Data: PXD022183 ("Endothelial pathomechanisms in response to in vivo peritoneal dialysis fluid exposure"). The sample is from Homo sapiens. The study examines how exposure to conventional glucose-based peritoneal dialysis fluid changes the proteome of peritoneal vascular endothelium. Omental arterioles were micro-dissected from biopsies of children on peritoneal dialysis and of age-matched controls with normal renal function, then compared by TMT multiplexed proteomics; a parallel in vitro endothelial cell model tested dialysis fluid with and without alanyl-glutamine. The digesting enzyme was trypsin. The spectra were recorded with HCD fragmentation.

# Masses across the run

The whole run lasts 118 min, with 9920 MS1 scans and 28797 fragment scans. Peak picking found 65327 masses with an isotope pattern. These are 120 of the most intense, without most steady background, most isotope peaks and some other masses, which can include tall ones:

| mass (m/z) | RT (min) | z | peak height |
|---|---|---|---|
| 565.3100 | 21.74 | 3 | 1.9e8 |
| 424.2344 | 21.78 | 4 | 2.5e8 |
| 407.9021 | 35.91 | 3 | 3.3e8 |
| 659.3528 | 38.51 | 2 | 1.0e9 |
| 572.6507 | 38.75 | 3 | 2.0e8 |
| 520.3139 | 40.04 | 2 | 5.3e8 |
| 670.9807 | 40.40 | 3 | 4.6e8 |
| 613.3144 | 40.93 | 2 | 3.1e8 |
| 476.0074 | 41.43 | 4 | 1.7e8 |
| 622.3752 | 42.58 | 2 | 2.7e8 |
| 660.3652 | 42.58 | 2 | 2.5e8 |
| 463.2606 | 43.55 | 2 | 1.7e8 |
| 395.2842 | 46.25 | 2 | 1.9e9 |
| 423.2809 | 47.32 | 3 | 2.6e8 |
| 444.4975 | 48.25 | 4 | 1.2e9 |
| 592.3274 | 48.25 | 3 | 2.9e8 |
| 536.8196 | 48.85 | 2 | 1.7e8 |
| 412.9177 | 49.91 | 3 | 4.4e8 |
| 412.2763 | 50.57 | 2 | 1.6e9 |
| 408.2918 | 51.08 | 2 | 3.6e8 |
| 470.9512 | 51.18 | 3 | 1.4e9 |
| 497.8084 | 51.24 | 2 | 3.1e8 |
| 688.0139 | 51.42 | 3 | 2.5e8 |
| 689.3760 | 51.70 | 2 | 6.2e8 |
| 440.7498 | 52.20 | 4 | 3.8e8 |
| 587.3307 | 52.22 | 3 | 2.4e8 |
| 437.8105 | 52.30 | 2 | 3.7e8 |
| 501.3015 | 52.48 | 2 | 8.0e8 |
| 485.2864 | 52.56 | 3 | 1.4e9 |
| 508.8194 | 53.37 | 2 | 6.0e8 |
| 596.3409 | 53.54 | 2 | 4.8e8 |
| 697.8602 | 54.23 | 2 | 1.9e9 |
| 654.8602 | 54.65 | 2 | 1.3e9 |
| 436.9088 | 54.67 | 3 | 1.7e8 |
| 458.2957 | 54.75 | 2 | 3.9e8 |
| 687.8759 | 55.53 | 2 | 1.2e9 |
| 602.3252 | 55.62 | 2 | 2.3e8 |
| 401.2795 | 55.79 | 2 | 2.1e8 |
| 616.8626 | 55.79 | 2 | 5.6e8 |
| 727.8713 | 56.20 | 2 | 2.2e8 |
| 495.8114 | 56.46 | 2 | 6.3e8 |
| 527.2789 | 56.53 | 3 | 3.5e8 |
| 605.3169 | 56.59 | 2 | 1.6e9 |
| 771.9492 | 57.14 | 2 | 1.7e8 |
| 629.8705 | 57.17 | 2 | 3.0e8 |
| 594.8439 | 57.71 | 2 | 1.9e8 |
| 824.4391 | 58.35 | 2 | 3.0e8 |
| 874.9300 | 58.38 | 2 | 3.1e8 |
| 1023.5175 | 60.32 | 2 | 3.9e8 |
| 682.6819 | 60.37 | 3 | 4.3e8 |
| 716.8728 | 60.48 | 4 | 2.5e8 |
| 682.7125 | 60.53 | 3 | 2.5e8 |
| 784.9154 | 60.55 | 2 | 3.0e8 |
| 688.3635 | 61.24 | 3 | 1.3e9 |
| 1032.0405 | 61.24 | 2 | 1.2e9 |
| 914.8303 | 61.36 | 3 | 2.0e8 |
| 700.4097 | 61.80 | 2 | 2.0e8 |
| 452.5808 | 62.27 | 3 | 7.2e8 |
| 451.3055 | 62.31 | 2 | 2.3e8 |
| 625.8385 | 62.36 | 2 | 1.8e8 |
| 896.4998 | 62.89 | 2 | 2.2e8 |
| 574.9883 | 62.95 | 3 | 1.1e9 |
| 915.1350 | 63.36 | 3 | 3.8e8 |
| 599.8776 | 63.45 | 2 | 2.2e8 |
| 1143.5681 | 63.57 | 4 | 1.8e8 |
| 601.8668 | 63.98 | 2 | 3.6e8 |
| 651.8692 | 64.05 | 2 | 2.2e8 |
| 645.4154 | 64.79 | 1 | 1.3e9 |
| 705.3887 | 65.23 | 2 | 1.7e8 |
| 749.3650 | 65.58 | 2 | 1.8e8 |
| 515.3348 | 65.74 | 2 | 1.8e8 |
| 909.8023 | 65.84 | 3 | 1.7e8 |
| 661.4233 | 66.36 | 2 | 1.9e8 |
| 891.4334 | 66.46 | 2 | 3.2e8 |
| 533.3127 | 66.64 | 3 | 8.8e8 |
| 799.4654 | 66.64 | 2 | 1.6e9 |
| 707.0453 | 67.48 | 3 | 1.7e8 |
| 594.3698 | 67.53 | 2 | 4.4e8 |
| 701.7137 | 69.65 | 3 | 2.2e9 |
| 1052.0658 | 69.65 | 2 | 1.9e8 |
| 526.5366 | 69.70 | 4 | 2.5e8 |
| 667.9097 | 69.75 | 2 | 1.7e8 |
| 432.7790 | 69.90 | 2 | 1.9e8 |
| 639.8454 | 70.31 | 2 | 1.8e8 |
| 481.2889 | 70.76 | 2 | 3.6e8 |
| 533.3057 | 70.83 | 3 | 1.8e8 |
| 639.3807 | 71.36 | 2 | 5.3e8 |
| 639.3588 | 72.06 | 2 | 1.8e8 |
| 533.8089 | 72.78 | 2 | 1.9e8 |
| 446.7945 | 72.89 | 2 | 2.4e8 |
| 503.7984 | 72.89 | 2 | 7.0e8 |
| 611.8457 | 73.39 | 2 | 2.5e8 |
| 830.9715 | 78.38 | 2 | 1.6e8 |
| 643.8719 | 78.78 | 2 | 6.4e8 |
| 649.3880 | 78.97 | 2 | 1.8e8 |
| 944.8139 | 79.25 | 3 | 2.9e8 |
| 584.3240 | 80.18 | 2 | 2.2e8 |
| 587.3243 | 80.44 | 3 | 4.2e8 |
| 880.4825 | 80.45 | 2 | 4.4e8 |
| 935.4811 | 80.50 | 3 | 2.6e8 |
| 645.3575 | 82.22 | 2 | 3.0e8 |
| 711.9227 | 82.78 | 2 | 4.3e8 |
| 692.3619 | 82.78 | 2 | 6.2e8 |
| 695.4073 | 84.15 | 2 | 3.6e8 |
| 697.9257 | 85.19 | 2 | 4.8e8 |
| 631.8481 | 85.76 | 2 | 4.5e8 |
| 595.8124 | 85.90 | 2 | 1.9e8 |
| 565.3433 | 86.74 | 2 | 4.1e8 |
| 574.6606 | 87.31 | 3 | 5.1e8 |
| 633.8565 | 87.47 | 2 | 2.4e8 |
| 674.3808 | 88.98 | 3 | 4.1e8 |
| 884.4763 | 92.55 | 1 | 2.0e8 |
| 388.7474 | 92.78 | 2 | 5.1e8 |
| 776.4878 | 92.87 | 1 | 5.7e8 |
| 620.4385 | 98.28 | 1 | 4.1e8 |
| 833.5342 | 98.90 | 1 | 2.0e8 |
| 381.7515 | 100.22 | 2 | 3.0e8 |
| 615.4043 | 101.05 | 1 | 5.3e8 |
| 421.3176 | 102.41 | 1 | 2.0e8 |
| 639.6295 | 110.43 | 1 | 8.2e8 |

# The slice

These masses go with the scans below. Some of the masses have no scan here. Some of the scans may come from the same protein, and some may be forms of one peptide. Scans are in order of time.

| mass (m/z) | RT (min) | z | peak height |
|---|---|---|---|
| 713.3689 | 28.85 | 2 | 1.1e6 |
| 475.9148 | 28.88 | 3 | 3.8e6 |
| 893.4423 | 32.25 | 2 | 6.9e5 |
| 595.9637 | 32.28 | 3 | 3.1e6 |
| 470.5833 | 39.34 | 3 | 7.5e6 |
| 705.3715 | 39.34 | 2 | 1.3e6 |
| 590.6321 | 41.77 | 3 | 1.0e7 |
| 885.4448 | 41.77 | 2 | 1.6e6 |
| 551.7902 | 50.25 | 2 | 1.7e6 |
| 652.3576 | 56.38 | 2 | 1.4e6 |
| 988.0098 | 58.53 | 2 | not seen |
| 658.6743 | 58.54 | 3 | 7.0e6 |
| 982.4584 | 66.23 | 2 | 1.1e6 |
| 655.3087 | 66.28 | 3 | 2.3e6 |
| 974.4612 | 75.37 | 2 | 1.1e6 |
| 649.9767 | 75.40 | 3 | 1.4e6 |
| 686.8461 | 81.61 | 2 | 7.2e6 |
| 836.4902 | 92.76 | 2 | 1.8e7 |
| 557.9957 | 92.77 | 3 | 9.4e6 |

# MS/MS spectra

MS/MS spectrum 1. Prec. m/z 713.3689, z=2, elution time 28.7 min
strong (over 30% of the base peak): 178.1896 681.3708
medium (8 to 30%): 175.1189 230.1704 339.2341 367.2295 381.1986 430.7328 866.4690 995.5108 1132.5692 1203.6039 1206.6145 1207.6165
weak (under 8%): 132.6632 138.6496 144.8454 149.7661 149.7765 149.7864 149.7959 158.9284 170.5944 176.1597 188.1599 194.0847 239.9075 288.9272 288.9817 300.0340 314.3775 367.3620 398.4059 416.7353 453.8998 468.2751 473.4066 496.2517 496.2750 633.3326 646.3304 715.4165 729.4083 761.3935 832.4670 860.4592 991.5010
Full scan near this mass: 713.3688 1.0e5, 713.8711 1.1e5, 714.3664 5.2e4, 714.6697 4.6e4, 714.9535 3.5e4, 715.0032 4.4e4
Candidate sequences:
1. (tmt)-HEHQVMLM(ox)R (99%)
From: Non-POU domain-containing octamer-binding protein (NONO, Q15233)
Interpreted peaks: y1 175.1189 | intact tag 230.1704 | a1 339.2341 | b1 367.2295 | b4²⁺ 381.1986 | b5²⁺ 430.7328 | a2 468.2751 | b6²⁺ 496.2517 | b2 496.2750 | b3 633.3326 | prec-CH4SO²⁺ 681.3708 | y6-CH4SO 729.4083 | b4 761.3935 | a5 832.4670 | b5 860.4592 | y7-CH4SO 866.4690 | b6 991.5010 | y8-CH4SO 995.5108

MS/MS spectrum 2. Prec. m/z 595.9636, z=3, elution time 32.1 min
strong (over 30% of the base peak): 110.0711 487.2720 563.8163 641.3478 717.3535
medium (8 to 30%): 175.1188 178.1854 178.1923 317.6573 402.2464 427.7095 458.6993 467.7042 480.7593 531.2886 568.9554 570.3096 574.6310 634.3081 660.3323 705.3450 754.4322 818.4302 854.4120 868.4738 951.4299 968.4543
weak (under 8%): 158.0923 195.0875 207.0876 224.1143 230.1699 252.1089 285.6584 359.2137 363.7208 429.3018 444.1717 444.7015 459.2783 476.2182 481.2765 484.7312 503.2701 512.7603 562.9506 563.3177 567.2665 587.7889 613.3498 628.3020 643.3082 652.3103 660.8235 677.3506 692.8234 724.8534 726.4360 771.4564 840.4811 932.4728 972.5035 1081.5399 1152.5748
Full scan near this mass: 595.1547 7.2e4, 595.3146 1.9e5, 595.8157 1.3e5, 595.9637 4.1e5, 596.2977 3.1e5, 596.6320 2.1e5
Candidate sequences:
1. (tmt)-EQM(ox)ALNHGEEQVR (99%)
From: Bisphosphoglycerate mutase (BPGM, P07738)
Interpreted peaks: imm(H) 110.0711 | y1-NH3 158.0923 | y1 175.1188 | int HG 195.0875 | int NH-CO 224.1143 | intact tag 230.1699 | int NH 252.1089 | b1 359.2137 | y3 402.2464 | y7²⁺ 427.7095 | int GEEQ 444.1717 | a2 459.2783 | y8-NH3²⁺ 476.2182 | y8²⁺ 484.7312 | b2 487.2720 | y4 531.2886 | b3-CH4SO 570.3096 | prec-CH4SO³⁺ 574.6310 | b9²⁺ 628.3020 | b3 634.3081 | b4-CH4SO 641.3478 | y5-NH3 643.3082 | y5 660.3323 | a4 677.3506 | b10²⁺ 692.8234 | b4 705.3450 | y6 717.3535 | b5-CH4SO 754.4322 | b5 818.4302 | y7 854.4120 | b6-CH4SO 868.4738 | b6 932.4728 | y8-NH3 951.4299 | y8 968.4543 | y9 1081.5399 | y10 1152.5748

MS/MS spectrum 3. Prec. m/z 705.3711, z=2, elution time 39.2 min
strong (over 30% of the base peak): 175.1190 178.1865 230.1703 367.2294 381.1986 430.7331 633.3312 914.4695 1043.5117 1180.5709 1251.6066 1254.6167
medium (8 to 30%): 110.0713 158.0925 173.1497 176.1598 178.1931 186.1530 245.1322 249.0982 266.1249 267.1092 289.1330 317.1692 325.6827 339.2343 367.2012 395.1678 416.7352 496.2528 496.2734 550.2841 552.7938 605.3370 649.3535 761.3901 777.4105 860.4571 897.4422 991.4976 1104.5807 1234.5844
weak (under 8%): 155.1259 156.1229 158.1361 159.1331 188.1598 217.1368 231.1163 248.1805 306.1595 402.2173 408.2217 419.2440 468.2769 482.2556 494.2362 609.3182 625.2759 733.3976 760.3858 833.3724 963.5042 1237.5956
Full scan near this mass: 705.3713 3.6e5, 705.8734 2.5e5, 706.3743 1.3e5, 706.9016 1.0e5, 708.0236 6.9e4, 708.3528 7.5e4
Against scan 1, the neutral mass is about 16.00 Da lighter. Shared peaks include that scan's b3, b4, b4²⁺, b5, b5²⁺, b6, b6²⁺ and y1.
Candidate sequences:
1. (tmt)-HEHQVMLMR (99%)
From: Non-POU domain-containing octamer-binding protein (NONO, Q15233)
Interpreted peaks: imm(H) 110.0713 | y1-NH3 158.0925 | y1 175.1190 | int ML-CO 217.1368 | intact tag 230.1703 | int VM 231.1163 | int ML 245.1322 | int EH-H2O 249.0982 | int HQ 266.1249 | int EH 267.1092 | y2-NH3 289.1330 | y2 306.1595 | a1 339.2343 | b1 367.2294 | b4²⁺ 381.1986 | int EHQ 395.1678 | y3-NH3 402.2173 | y3 419.2440 | b5²⁺ 430.7331 | a2 468.2769 | int EHQV 494.2362 | b6²⁺ 496.2528 | b2 496.2734 | y4 550.2841 | b7²⁺ 552.7938 | a3 605.3370 | b3 633.3312 | y5 649.3535 | a4 733.3976 | y6-NH3 760.3858 | b4 761.3901 | y6 777.4105 | b5 860.4571 | y7-NH3 897.4422 | y7 914.4695 | a6 963.5042 | b6 991.4976 | y8 1043.5117 | b7 1104.5807

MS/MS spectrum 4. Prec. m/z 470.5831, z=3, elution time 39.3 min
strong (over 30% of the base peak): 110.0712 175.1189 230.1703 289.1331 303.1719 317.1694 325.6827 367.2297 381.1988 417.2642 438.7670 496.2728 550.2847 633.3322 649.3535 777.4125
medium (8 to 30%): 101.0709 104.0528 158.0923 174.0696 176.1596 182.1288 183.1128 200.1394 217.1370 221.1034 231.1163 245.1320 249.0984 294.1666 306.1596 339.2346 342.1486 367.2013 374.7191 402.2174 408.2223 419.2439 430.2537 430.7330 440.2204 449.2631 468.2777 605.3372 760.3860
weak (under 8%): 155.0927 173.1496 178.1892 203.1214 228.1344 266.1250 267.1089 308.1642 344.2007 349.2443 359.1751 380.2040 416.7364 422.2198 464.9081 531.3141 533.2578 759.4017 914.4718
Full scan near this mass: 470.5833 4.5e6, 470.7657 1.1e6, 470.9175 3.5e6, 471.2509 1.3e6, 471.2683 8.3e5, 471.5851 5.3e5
Same neutral mass as scan 3, in a different charge state and at about the same time. Recurring here: scan 3's b5²⁺, y1, y2, y3, y4, y5, y6 and y7.
Candidate sequences:
1. (tmt)-HEHQVMLMR (99%)
From: Non-POU domain-containing octamer-binding protein (NONO, Q15233)
Interpreted peaks: imm(Q) 101.0709 | imm(M) 104.0528 | imm(H) 110.0712 | y1-NH3 158.0923 | y1 175.1189 | int QV-CO 200.1394 | int VM-CO 203.1214 | int ML-CO 217.1370 | int QV 228.1344 | intact tag 230.1703 | int VM 231.1163 | int ML 245.1320 | int EH-H2O 249.0984 | int HQ 266.1250 | int EH 267.1089 | y2-NH3 289.1331 | y2 306.1596 | b3-H2O²⁺ 308.1642 | b3²⁺ 317.1694 | a1 339.2346 | int VML 344.2007 | int QVM 359.1751 | b1 367.2297 | b4²⁺ 381.1988 | y3-NH3 402.2174 | y3 419.2439 | b5-NH3²⁺ 422.2198 | b5²⁺ 430.7330 | prec-NH3³⁺ 464.9081 | a2 468.2777 | b2 496.2728 | y4-NH3 533.2578 | y4 550.2847 | a3 605.3372 | b3 633.3322 | y5 649.3535 | y6-NH3 760.3860 | y6 777.4125 | y7 914.4718

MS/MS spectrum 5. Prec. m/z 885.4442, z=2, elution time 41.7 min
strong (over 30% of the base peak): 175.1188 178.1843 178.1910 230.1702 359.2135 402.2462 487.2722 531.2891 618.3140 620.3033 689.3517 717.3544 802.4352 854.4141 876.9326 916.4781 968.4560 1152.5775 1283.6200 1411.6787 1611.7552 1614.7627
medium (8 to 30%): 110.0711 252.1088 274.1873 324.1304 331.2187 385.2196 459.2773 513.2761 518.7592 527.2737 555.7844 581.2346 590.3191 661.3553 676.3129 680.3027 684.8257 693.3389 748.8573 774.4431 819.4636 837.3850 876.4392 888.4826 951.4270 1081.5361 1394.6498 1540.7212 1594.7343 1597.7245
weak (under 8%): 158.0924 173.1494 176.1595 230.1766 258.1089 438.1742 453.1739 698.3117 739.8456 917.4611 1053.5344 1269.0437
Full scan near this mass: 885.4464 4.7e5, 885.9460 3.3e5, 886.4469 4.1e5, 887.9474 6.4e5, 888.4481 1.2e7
Against scan 2, the neutral mass is about 16.00 Da lighter. Recurring here: that scan's y1, y3, y4, y6, y7, y8, y9 and y10. Moved by the same mass, divided by the ion's charge: scan 2's b3 to 618.3140, b4 to 689.3517, b5 to 802.4352, b6 to 916.4781, b9²⁺ to 620.3033.
Candidate sequences:
1. (tmt)-EQMALNHGEEQVR (99%)
From: Bisphosphoglycerate mutase (BPGM, P07738)
Interpreted peaks: imm(H) 110.0711 | y1-NH3 158.0924 | y1 175.1188 | intact tag 230.1702 | int NH 252.1088 | int EQ 258.1089 | y2 274.1873 | int HGE 324.1304 | a1 331.2187 | b1 359.2135 | y3-NH3 385.2196 | y3 402.2462 | int NHGE 438.1742 | int HGEE 453.1739 | a2 459.2773 | b2 487.2722 | y4-H2O 513.2761 | b7-NH3²⁺ 518.7592 | b7²⁺ 527.2737 | y4 531.2891 | b8²⁺ 555.7844 | a3 590.3191 | b3 618.3140 | b9²⁺ 620.3033 | a4 661.3553 | b10-NH3²⁺ 676.3129 | b10²⁺ 684.8257 | b4 689.3517 | y6 717.3544 | b11-H2O²⁺ 739.8456 | b11²⁺ 748.8573 | a5 774.4431 | b5 802.4352 | y7-NH3 837.3850 | y7 854.4141 | prec-H2O²⁺ 876.4392 | prec-NH3²⁺ 876.9326 | a6 888.4826 | b6 916.4781 | y8-NH3 951.4270 | y8 968.4560 | b7 1053.5344 | y9 1081.5361 | y10 1152.5775 | y11 1283.6200 | y12-NH3 1394.6498 | y12 1411.6787

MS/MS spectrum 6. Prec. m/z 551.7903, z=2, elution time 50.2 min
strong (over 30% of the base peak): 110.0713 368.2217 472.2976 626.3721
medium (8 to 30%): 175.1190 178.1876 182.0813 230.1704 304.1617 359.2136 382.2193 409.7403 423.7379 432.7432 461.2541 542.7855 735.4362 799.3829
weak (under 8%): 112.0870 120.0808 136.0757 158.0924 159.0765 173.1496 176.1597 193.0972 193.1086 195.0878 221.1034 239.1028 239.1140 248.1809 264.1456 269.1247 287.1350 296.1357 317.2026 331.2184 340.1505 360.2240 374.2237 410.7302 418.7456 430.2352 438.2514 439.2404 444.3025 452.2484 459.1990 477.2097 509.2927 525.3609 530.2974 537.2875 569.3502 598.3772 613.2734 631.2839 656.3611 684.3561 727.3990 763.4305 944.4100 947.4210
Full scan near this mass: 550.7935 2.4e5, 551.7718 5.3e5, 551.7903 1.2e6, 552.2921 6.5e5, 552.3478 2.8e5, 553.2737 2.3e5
Candidate sequences:
1. (tmt)-ELPGHTGY (99%)
From: Guanine nucleotide-binding protein G(I)/G(S)/G(T) subunit beta-2 (GNB2, P62879) (or a close relative)
Interpreted peaks: imm(H) 110.0713 | imm(Y) 136.0757 | int TG 159.0765 | y1 182.0813 | int GH 195.0878 | int HT-H2O 221.1034 | intact tag 230.1704 | y2 239.1028 | int HT 239.1140 | int GHT 296.1357 | a1 331.2184 | y3 340.1505 | b1 359.2136 | b5²⁺ 382.2193 | b6-H2O²⁺ 423.7379 | b6²⁺ 432.7432 | a2 444.3025 | b7-H2O²⁺ 452.2484 | y4-H2O 459.1990 | b7²⁺ 461.2541 | b2 472.2976 | y4 477.2097 | prec-H2O²⁺ 542.7855 | b3 569.3502 | a4 598.3772 | y6-H2O 613.2734 | b4 626.3721 | y6 631.2839 | a5 735.4362 | b5 763.4305

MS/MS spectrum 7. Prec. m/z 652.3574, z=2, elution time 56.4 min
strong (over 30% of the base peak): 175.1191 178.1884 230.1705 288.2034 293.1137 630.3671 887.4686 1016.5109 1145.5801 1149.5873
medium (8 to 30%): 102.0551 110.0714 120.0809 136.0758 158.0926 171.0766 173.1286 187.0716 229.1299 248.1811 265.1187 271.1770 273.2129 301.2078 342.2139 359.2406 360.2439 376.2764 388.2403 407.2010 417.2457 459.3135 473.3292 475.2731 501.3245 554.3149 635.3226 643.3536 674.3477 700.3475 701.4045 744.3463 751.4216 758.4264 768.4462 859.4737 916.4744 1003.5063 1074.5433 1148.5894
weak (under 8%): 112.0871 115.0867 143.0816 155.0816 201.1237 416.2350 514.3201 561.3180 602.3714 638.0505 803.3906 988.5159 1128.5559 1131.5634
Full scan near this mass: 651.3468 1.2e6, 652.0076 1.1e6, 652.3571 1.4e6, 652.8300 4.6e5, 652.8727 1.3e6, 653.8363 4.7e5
Candidate sequences:
1. (tmt)-ASLEAGEELR (99%)
From: Adhesion G protein-coupled receptor A2 (ADGRA2, Q96PE1)
Interpreted peaks: imm(E) 102.0551 | imm(R-NH3) 112.0871 | y1-NH3 158.0926 | int SL-CO 173.1286 | y1 175.1191 | int GE 187.0716 | int SL 201.1237 | intact tag 230.1705 | y2-NH3 271.1770 | a1 273.2129 | y2 288.2034 | b1 301.2078 | a2 360.2439 | b2 388.2403 | y3 417.2457 | a3 473.3292 | b3 501.3245 | a4 602.3714 | b4 630.3671 | prec-H2O²⁺ 643.3536 | y6 674.3477 | b5 701.4045 | b6 758.4264 | y7 803.3906 | a7 859.4737 | b7 887.4686 | y8 916.4744 | a8 988.5159 | y9 1003.5063 | b8 1016.5109

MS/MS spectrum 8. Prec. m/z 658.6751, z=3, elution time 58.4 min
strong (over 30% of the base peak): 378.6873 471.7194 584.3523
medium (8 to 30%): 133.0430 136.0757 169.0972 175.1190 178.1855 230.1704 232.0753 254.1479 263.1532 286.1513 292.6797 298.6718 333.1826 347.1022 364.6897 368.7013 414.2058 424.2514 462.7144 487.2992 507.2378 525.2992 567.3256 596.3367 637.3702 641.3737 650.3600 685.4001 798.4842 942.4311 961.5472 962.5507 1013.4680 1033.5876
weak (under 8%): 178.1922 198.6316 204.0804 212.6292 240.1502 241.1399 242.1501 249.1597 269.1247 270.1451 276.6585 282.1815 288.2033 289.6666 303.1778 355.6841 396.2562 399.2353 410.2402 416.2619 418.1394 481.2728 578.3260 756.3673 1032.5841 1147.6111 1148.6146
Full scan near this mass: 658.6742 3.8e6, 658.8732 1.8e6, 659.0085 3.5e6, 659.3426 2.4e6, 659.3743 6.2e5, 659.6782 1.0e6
Candidate sequences:
1. (tmt)-GHTAC(cam)ADAYLTPAIQR (99%)
From: 5-oxoprolinase (OPLAH, O14841)
Interpreted peaks: imm(C(cam)) 133.0430 | imm(Y) 136.0757 | int PA 169.0972 | y1 175.1190 | int AC(cam)-CO 204.0804 | b2²⁺ 212.6292 | intact tag 230.1704 | int AC(cam) 232.0753 | int IQ 242.1501 | b3-H2O²⁺ 254.1479 | b3²⁺ 263.1532 | int TPA 270.1451 | int PAI 282.1815 | y2-NH3 286.1513 | b4-H2O²⁺ 289.6666 | y5²⁺ 292.6797 | b4²⁺ 298.6718 | y2 303.1778 | int C(cam)AD 347.1022 | b5²⁺ 378.6873 | a2 396.2562 | y3-NH3 399.2353 | int PAIQ 410.2402 | b6²⁺ 414.2058 | y3 416.2619 | int AC(cam)AD 418.1394 | b2 424.2514 | b7-H2O²⁺ 462.7144 | b7²⁺ 471.7194 | y8²⁺ 481.2728 | y4 487.2992 | b8²⁺ 507.2378 | b3 525.2992 | y5-NH3 567.3256 | b4-H2O 578.3260 | y5 584.3523 | b4 596.3367 | y6 685.4001 | b5 756.3673 | y7 798.4842 | b7 942.4311 | y8 961.5472 | y8 M+1 962.5507 | b8 1013.4680 | y9 1032.5841 | y9 M+1 1033.5876 | y10 1147.6111 | y10 M+1 1148.6146

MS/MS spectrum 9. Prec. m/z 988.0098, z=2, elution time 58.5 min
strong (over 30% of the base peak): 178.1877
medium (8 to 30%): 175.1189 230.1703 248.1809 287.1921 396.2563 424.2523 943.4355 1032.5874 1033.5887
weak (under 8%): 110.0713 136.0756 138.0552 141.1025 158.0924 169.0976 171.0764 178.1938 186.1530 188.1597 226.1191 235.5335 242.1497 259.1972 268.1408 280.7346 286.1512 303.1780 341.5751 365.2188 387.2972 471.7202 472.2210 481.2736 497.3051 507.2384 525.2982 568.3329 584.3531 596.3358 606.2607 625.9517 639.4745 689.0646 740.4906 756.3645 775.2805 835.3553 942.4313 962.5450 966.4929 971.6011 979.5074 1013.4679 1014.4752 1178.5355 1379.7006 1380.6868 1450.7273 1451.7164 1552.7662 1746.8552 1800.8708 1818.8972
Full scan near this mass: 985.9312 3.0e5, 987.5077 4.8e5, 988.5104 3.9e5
Candidate sequences:
1. (tmt)-GHTAC(cam)ADAYLTPAIQR as its M+1 isotope (99%)
From: 5-oxoprolinase (OPLAH, O14841)
Interpreted peaks: imm(H) 110.0713 | imm(Y) 136.0756 | y1-NH3 158.0924 | y1 175.1189 | intact tag 230.1703 | a1 259.1972 | y2-NH3 286.1512 | b1 287.1921 | y2 303.1780 | a2 396.2563 | b2 424.2523 | y8²⁺ 481.2736 | a3 497.3051 | b8²⁺ 507.2384 | b3 525.2982 | y5 584.3531 | b4 596.3358 | b5 756.3645 | b7 942.4313 | b7 M+1 943.4355 | b8 1013.4679 | b8 M+1 1014.4752 | y9 1032.5874 | y9 M+1 1033.5887

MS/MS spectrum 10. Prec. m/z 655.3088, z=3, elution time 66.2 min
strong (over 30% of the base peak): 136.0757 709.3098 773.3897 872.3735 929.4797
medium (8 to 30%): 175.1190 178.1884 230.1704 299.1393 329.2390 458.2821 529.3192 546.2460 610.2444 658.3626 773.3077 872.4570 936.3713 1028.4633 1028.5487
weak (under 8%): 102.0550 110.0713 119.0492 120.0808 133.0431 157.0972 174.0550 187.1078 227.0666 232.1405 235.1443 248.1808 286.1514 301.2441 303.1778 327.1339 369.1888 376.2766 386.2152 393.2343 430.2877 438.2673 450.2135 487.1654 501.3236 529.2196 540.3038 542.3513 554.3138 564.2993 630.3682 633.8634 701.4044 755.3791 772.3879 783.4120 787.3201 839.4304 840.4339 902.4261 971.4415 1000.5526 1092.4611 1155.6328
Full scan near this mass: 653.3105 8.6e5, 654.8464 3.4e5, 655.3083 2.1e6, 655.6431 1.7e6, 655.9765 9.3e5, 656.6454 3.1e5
Candidate sequences:
1. (tmt)-VEAEDVGVYYC(cam)M(ox)QR (99%)
From: Immunoglobulin kappa variable 2-40 (IGKV2-40, A0A087WW87)
Interpreted peaks: imm(E) 102.0550 | imm(C(cam)) 133.0431 | imm(Y) 136.0757 | int VG 157.0972 | y1 175.1190 | intact tag 230.1704 | y2-NH3 286.1514 | int YY-CO 299.1393 | a1 301.2441 | y2 303.1778 | int YY 327.1339 | b1 329.2390 | y3-CH4SO 386.2152 | a2 430.2877 | y3 450.2135 | b2 458.2821 | int YYC(cam) 487.1654 | a3 501.3236 | b3 529.3192 | y4-CH4SO 546.2460 | y4 610.2444 | a4 630.3682 | b4 658.3626 | y5-CH4SO 709.3098 | b5-H2O 755.3791 | y5 773.3077 | b5 773.3897 | y6-CH4SO 872.3735 | b6 872.4570 | b7 929.4797 | y6 936.3713 | y7-CH4SO 971.4415 | a8 1000.5526 | y8-CH4SO 1028.4633 | b8 1028.5487 | y8 1092.4611

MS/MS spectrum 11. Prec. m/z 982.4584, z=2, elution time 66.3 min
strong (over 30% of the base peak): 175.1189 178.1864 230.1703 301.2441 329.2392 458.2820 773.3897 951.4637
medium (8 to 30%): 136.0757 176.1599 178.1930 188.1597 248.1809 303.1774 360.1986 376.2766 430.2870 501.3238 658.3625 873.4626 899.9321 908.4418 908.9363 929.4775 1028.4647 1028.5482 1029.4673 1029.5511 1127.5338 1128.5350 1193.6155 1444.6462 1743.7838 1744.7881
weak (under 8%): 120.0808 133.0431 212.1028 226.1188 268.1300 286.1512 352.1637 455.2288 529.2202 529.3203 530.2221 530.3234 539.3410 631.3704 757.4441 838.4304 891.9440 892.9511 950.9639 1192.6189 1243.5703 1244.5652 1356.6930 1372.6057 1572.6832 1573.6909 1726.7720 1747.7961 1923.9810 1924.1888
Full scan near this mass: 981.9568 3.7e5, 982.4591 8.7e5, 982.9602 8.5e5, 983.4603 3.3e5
Same neutral mass as scan 10, at another charge and at about the same time. Shared peaks include scan 10's b2, b3, b4, b5, b7, b8, y1 and y2.
Candidate sequences:
1. (tmt)-VEAEDVGVYYC(cam)M(ox)QR (99%)
From: Immunoglobulin kappa variable 2-40 (IGKV2-40, A0A087WW87)
Interpreted peaks: imm(C(cam)) 133.0431 | imm(Y) 136.0757 | y1 175.1189 | intact tag 230.1703 | y2-NH3 286.1512 | a1 301.2441 | y2 303.1774 | b1 329.2392 | a2 430.2870 | b2 458.2820 | a3 501.3238 | b3 529.3203 | b4 658.3625 | b5 773.3897 | b7 929.4775 | y8-CH4SO 1028.4647 | b8 1028.5482 | y8-CH4SO M+1 1029.4673 | b8 M+1 1029.5511 | y9-CH4SO 1127.5338

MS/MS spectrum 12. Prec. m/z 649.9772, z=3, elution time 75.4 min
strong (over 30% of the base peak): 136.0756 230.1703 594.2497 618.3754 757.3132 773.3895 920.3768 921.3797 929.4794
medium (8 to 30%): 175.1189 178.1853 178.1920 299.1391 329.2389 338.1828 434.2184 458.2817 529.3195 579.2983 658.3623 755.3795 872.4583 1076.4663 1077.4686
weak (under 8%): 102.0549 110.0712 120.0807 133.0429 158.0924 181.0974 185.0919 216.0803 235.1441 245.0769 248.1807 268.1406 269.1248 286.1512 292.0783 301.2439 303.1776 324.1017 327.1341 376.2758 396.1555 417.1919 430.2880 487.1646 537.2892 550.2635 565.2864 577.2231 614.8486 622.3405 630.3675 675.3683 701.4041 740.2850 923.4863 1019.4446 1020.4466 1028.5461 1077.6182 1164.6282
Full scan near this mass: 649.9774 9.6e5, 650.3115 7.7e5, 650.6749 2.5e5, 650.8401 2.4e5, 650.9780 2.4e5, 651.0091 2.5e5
Relative to scan 11, the neutral mass is about 15.99 Da lighter. The peaks in common include scan 11's b2, b3, b4, b5, b7, b8, y1 and y2.
Candidate sequences:
1. (tmt)-VEAEDVGVYYC(cam)MQR (99%)
From: Immunoglobulin kappa variable 2-40 (IGKV2-40, A0A087WW87)
Interpreted peaks: imm(E) 102.0549 | imm(C(cam)) 133.0429 | imm(Y) 136.0756 | y1-NH3 158.0924 | y1 175.1189 | intact tag 230.1703 | int ED 245.0769 | y2-NH3 286.1512 | int C(cam)M 292.0783 | int YY-CO 299.1391 | a1 301.2439 | y2 303.1776 | int YC(cam) 324.1017 | int YY 327.1341 | b1 329.2389 | y3-NH3 417.1919 | a2 430.2880 | y3 434.2184 | b2 458.2817 | int YYC(cam) 487.1646 | b3 529.3195 | y4-NH3 577.2231 | y4 594.2497 | a4 630.3675 | b4 658.3623 | y5-NH3 740.2850 | b5-H2O 755.3795 | y5 757.3132 | b5 773.3895 | b6 872.4583 | y6 920.3768 | y6 M+1 921.3797 | b7 929.4794 | y7 1019.4446 | y7 M+1 1020.4466 | b8 1028.5461 | y8 1076.4663 | y8 M+1 1077.4686

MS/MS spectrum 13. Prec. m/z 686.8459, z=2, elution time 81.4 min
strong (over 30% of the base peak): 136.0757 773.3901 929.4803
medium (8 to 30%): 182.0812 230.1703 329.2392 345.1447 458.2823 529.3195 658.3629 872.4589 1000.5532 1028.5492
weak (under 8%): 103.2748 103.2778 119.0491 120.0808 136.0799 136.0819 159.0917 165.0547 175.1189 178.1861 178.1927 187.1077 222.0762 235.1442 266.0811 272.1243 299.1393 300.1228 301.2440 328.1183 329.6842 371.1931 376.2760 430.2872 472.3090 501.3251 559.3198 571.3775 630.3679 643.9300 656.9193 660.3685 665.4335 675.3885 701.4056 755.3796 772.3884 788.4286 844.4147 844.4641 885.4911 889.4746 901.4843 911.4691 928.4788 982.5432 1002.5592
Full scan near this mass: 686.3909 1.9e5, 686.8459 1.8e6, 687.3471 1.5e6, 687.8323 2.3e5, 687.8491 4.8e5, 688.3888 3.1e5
Against scan 12, the neutral mass is about 575.23 Da lighter. Shared peaks include that scan's b1, b2, b3, b4, b5, b6, b7 and b8. Moved by the same mass: scan 12's y5 to 182.0812 (y1 here), y6 to 345.1447 (y2 here).
Candidate sequences:
1. (tmt)-VEAEDVGVYY (99%)
From: Immunoglobulin kappa variable 2-40 (IGKV2-40, A0A087WW87) (or a close relative)
Interpreted peaks: imm(Y) 136.0757 | y1 182.0812 | intact tag 230.1703 | int DVG 272.1243 | a1 301.2440 | b1 329.2392 | y2 345.1447 | int DVGV 371.1931 | a2 430.2872 | b2 458.2823 | a3 501.3251 | b3 529.3195 | a4 630.3679 | b4 658.3629 | b5-H2O 755.3796 | b5 773.3901 | a6 844.4641 | b6 872.4589 | a7 901.4843 | b7-H2O 911.4691 | b7 929.4803 | a8 1000.5532 | b8 1028.5492

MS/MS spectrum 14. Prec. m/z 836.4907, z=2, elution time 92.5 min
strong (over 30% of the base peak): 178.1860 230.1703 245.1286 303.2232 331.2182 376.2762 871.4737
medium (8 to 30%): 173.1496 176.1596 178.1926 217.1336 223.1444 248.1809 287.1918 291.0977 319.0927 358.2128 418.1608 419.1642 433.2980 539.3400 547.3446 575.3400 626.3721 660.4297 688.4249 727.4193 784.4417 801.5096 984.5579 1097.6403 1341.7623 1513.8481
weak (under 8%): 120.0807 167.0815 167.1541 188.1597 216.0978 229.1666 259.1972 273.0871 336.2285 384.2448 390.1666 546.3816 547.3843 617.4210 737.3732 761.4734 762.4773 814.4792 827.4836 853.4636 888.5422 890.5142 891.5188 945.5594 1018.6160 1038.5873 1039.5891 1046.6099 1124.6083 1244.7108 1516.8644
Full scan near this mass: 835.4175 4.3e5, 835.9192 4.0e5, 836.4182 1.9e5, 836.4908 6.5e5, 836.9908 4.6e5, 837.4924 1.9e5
Candidate sequences:
1. (tmt)-TPFLLSGTSYK(tmt) (99%)
From: Trifunctional enzyme subunit beta, mitochondrial (HADHB, P55084)
Interpreted peaks: imm(F) 120.0807 | int PF-CO 217.1336 | intact tag 230.1703 | int PF 245.1286 | a1 303.2232 | b1 331.2182 | int PFL 358.2128 | y1 376.2762 | y2 539.3400 | a3 547.3446 | b3 575.3400 | y3 626.3721 | a4 660.4297 | b4 688.4249 | y4 727.4193 | y5 784.4417 | b5 801.5096 | prec-H2O²⁺ 827.4836 | y6-H2O 853.4636 | y6 871.4737 | b6 888.5422 | b7 945.5594 | y7 984.5579 | a8 1018.6160 | b8 1046.6099 | y8 1097.6403 | y9 1244.7108 | y10 1341.7623

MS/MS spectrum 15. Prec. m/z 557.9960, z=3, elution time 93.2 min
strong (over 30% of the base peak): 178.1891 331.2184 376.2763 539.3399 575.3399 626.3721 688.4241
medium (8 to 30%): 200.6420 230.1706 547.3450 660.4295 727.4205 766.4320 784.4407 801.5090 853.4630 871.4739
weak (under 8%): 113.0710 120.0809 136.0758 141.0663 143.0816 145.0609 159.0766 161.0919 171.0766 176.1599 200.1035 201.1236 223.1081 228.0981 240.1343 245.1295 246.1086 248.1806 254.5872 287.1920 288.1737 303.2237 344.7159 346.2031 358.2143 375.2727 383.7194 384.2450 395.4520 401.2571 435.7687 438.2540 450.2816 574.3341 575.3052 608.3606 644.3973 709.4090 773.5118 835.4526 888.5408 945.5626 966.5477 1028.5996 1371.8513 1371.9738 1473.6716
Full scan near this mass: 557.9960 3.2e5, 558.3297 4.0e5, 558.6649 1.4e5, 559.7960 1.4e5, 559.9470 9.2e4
The same neutral mass as scan 14, at another charge. The peaks in common include scan 14's b6, b7, y1, y2, y3, y4, y5 and y6.
Candidate sequences:
1. (tmt)-TPFLLSGTSYK(tmt) (99%)
From: Trifunctional enzyme subunit beta, mitochondrial (HADHB, P55084)
Interpreted peaks: imm(F) 120.0809 | imm(Y) 136.0758 | int GT-H2O 141.0663 | int SG 145.0609 | int GT 159.0766 | int LS 201.1236 | int SGT-H2O 228.0981 | intact tag 230.1706 | int PF 245.1295 | int SGT 246.1086 | a1 303.2237 | b1 331.2184 | int PFL 358.2143 | y1 376.2763 | y5-H2O²⁺ 383.7194 | y2 539.3399 | a3 547.3450 | b3 575.3399 | y3-H2O 608.3606 | y3 626.3721 | a4 660.4295 | b4 688.4241 | y4-H2O 709.4090 | y4 727.4205 | y5-H2O 766.4320 | a5 773.5118 | y5 784.4407 | b5 801.5090 | y6-H2O 853.4630 | y6 871.4739 | b6 888.5408 | b7 945.5626 | y7-H2O 966.5477 | b8-H2O 1028.5996

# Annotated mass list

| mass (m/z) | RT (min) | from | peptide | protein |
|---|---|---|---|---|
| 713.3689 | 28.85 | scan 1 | (tmt)-HEHQVMLM(ox)R | NONO |
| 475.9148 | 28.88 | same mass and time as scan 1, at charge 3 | (tmt)-HEHQVMLM(ox)R | NONO |
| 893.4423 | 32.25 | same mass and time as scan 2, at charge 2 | (tmt)-EQM(ox)ALNHGEEQVR | BPGM |
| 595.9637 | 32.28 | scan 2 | (tmt)-EQM(ox)ALNHGEEQVR | BPGM |
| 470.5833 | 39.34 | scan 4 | (tmt)-HEHQVMLMR | NONO |
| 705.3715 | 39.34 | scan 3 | (tmt)-HEHQVMLMR | NONO |
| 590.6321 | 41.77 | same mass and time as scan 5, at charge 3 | (tmt)-EQMALNHGEEQVR | BPGM |
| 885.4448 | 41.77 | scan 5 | (tmt)-EQMALNHGEEQVR | BPGM |
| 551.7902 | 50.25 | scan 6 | (tmt)-ELPGHTGY | GNB2 (or a close relative) |
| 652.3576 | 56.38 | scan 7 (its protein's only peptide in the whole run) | (tmt)-ASLEAGEELR | ADGRA2 (rests on one peptide) |
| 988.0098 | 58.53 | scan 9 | (tmt)-GHTAC(cam)ADAYLTPAIQR as its M+1 isotope | OPLAH |
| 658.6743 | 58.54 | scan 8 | (tmt)-GHTAC(cam)ADAYLTPAIQR | OPLAH |
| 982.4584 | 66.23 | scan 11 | (tmt)-VEAEDVGVYYC(cam)M(ox)QR | IGKV2-40 |
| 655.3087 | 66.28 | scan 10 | (tmt)-VEAEDVGVYYC(cam)M(ox)QR | IGKV2-40 |
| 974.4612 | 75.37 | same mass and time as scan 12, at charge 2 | (tmt)-VEAEDVGVYYC(cam)MQR | IGKV2-40 |
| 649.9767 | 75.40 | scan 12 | (tmt)-VEAEDVGVYYC(cam)MQR | IGKV2-40 |
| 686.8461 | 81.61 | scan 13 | (tmt)-VEAEDVGVYY | IGKV2-40 (or a close relative) |
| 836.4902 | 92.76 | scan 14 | (tmt)-TPFLLSGTSYK(tmt) | HADHB |
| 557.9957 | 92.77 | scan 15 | (tmt)-TPFLLSGTSYK(tmt) | HADHB |

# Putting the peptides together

- Scans 10, 11, 12 and 13: 2 peptides of Immunoglobulin kappa variable 2-40 (IGKV2-40, A0A087WW87). These scans cover residues 104-117 of its 121 residues. 1 of the peptides could also come from a close relative.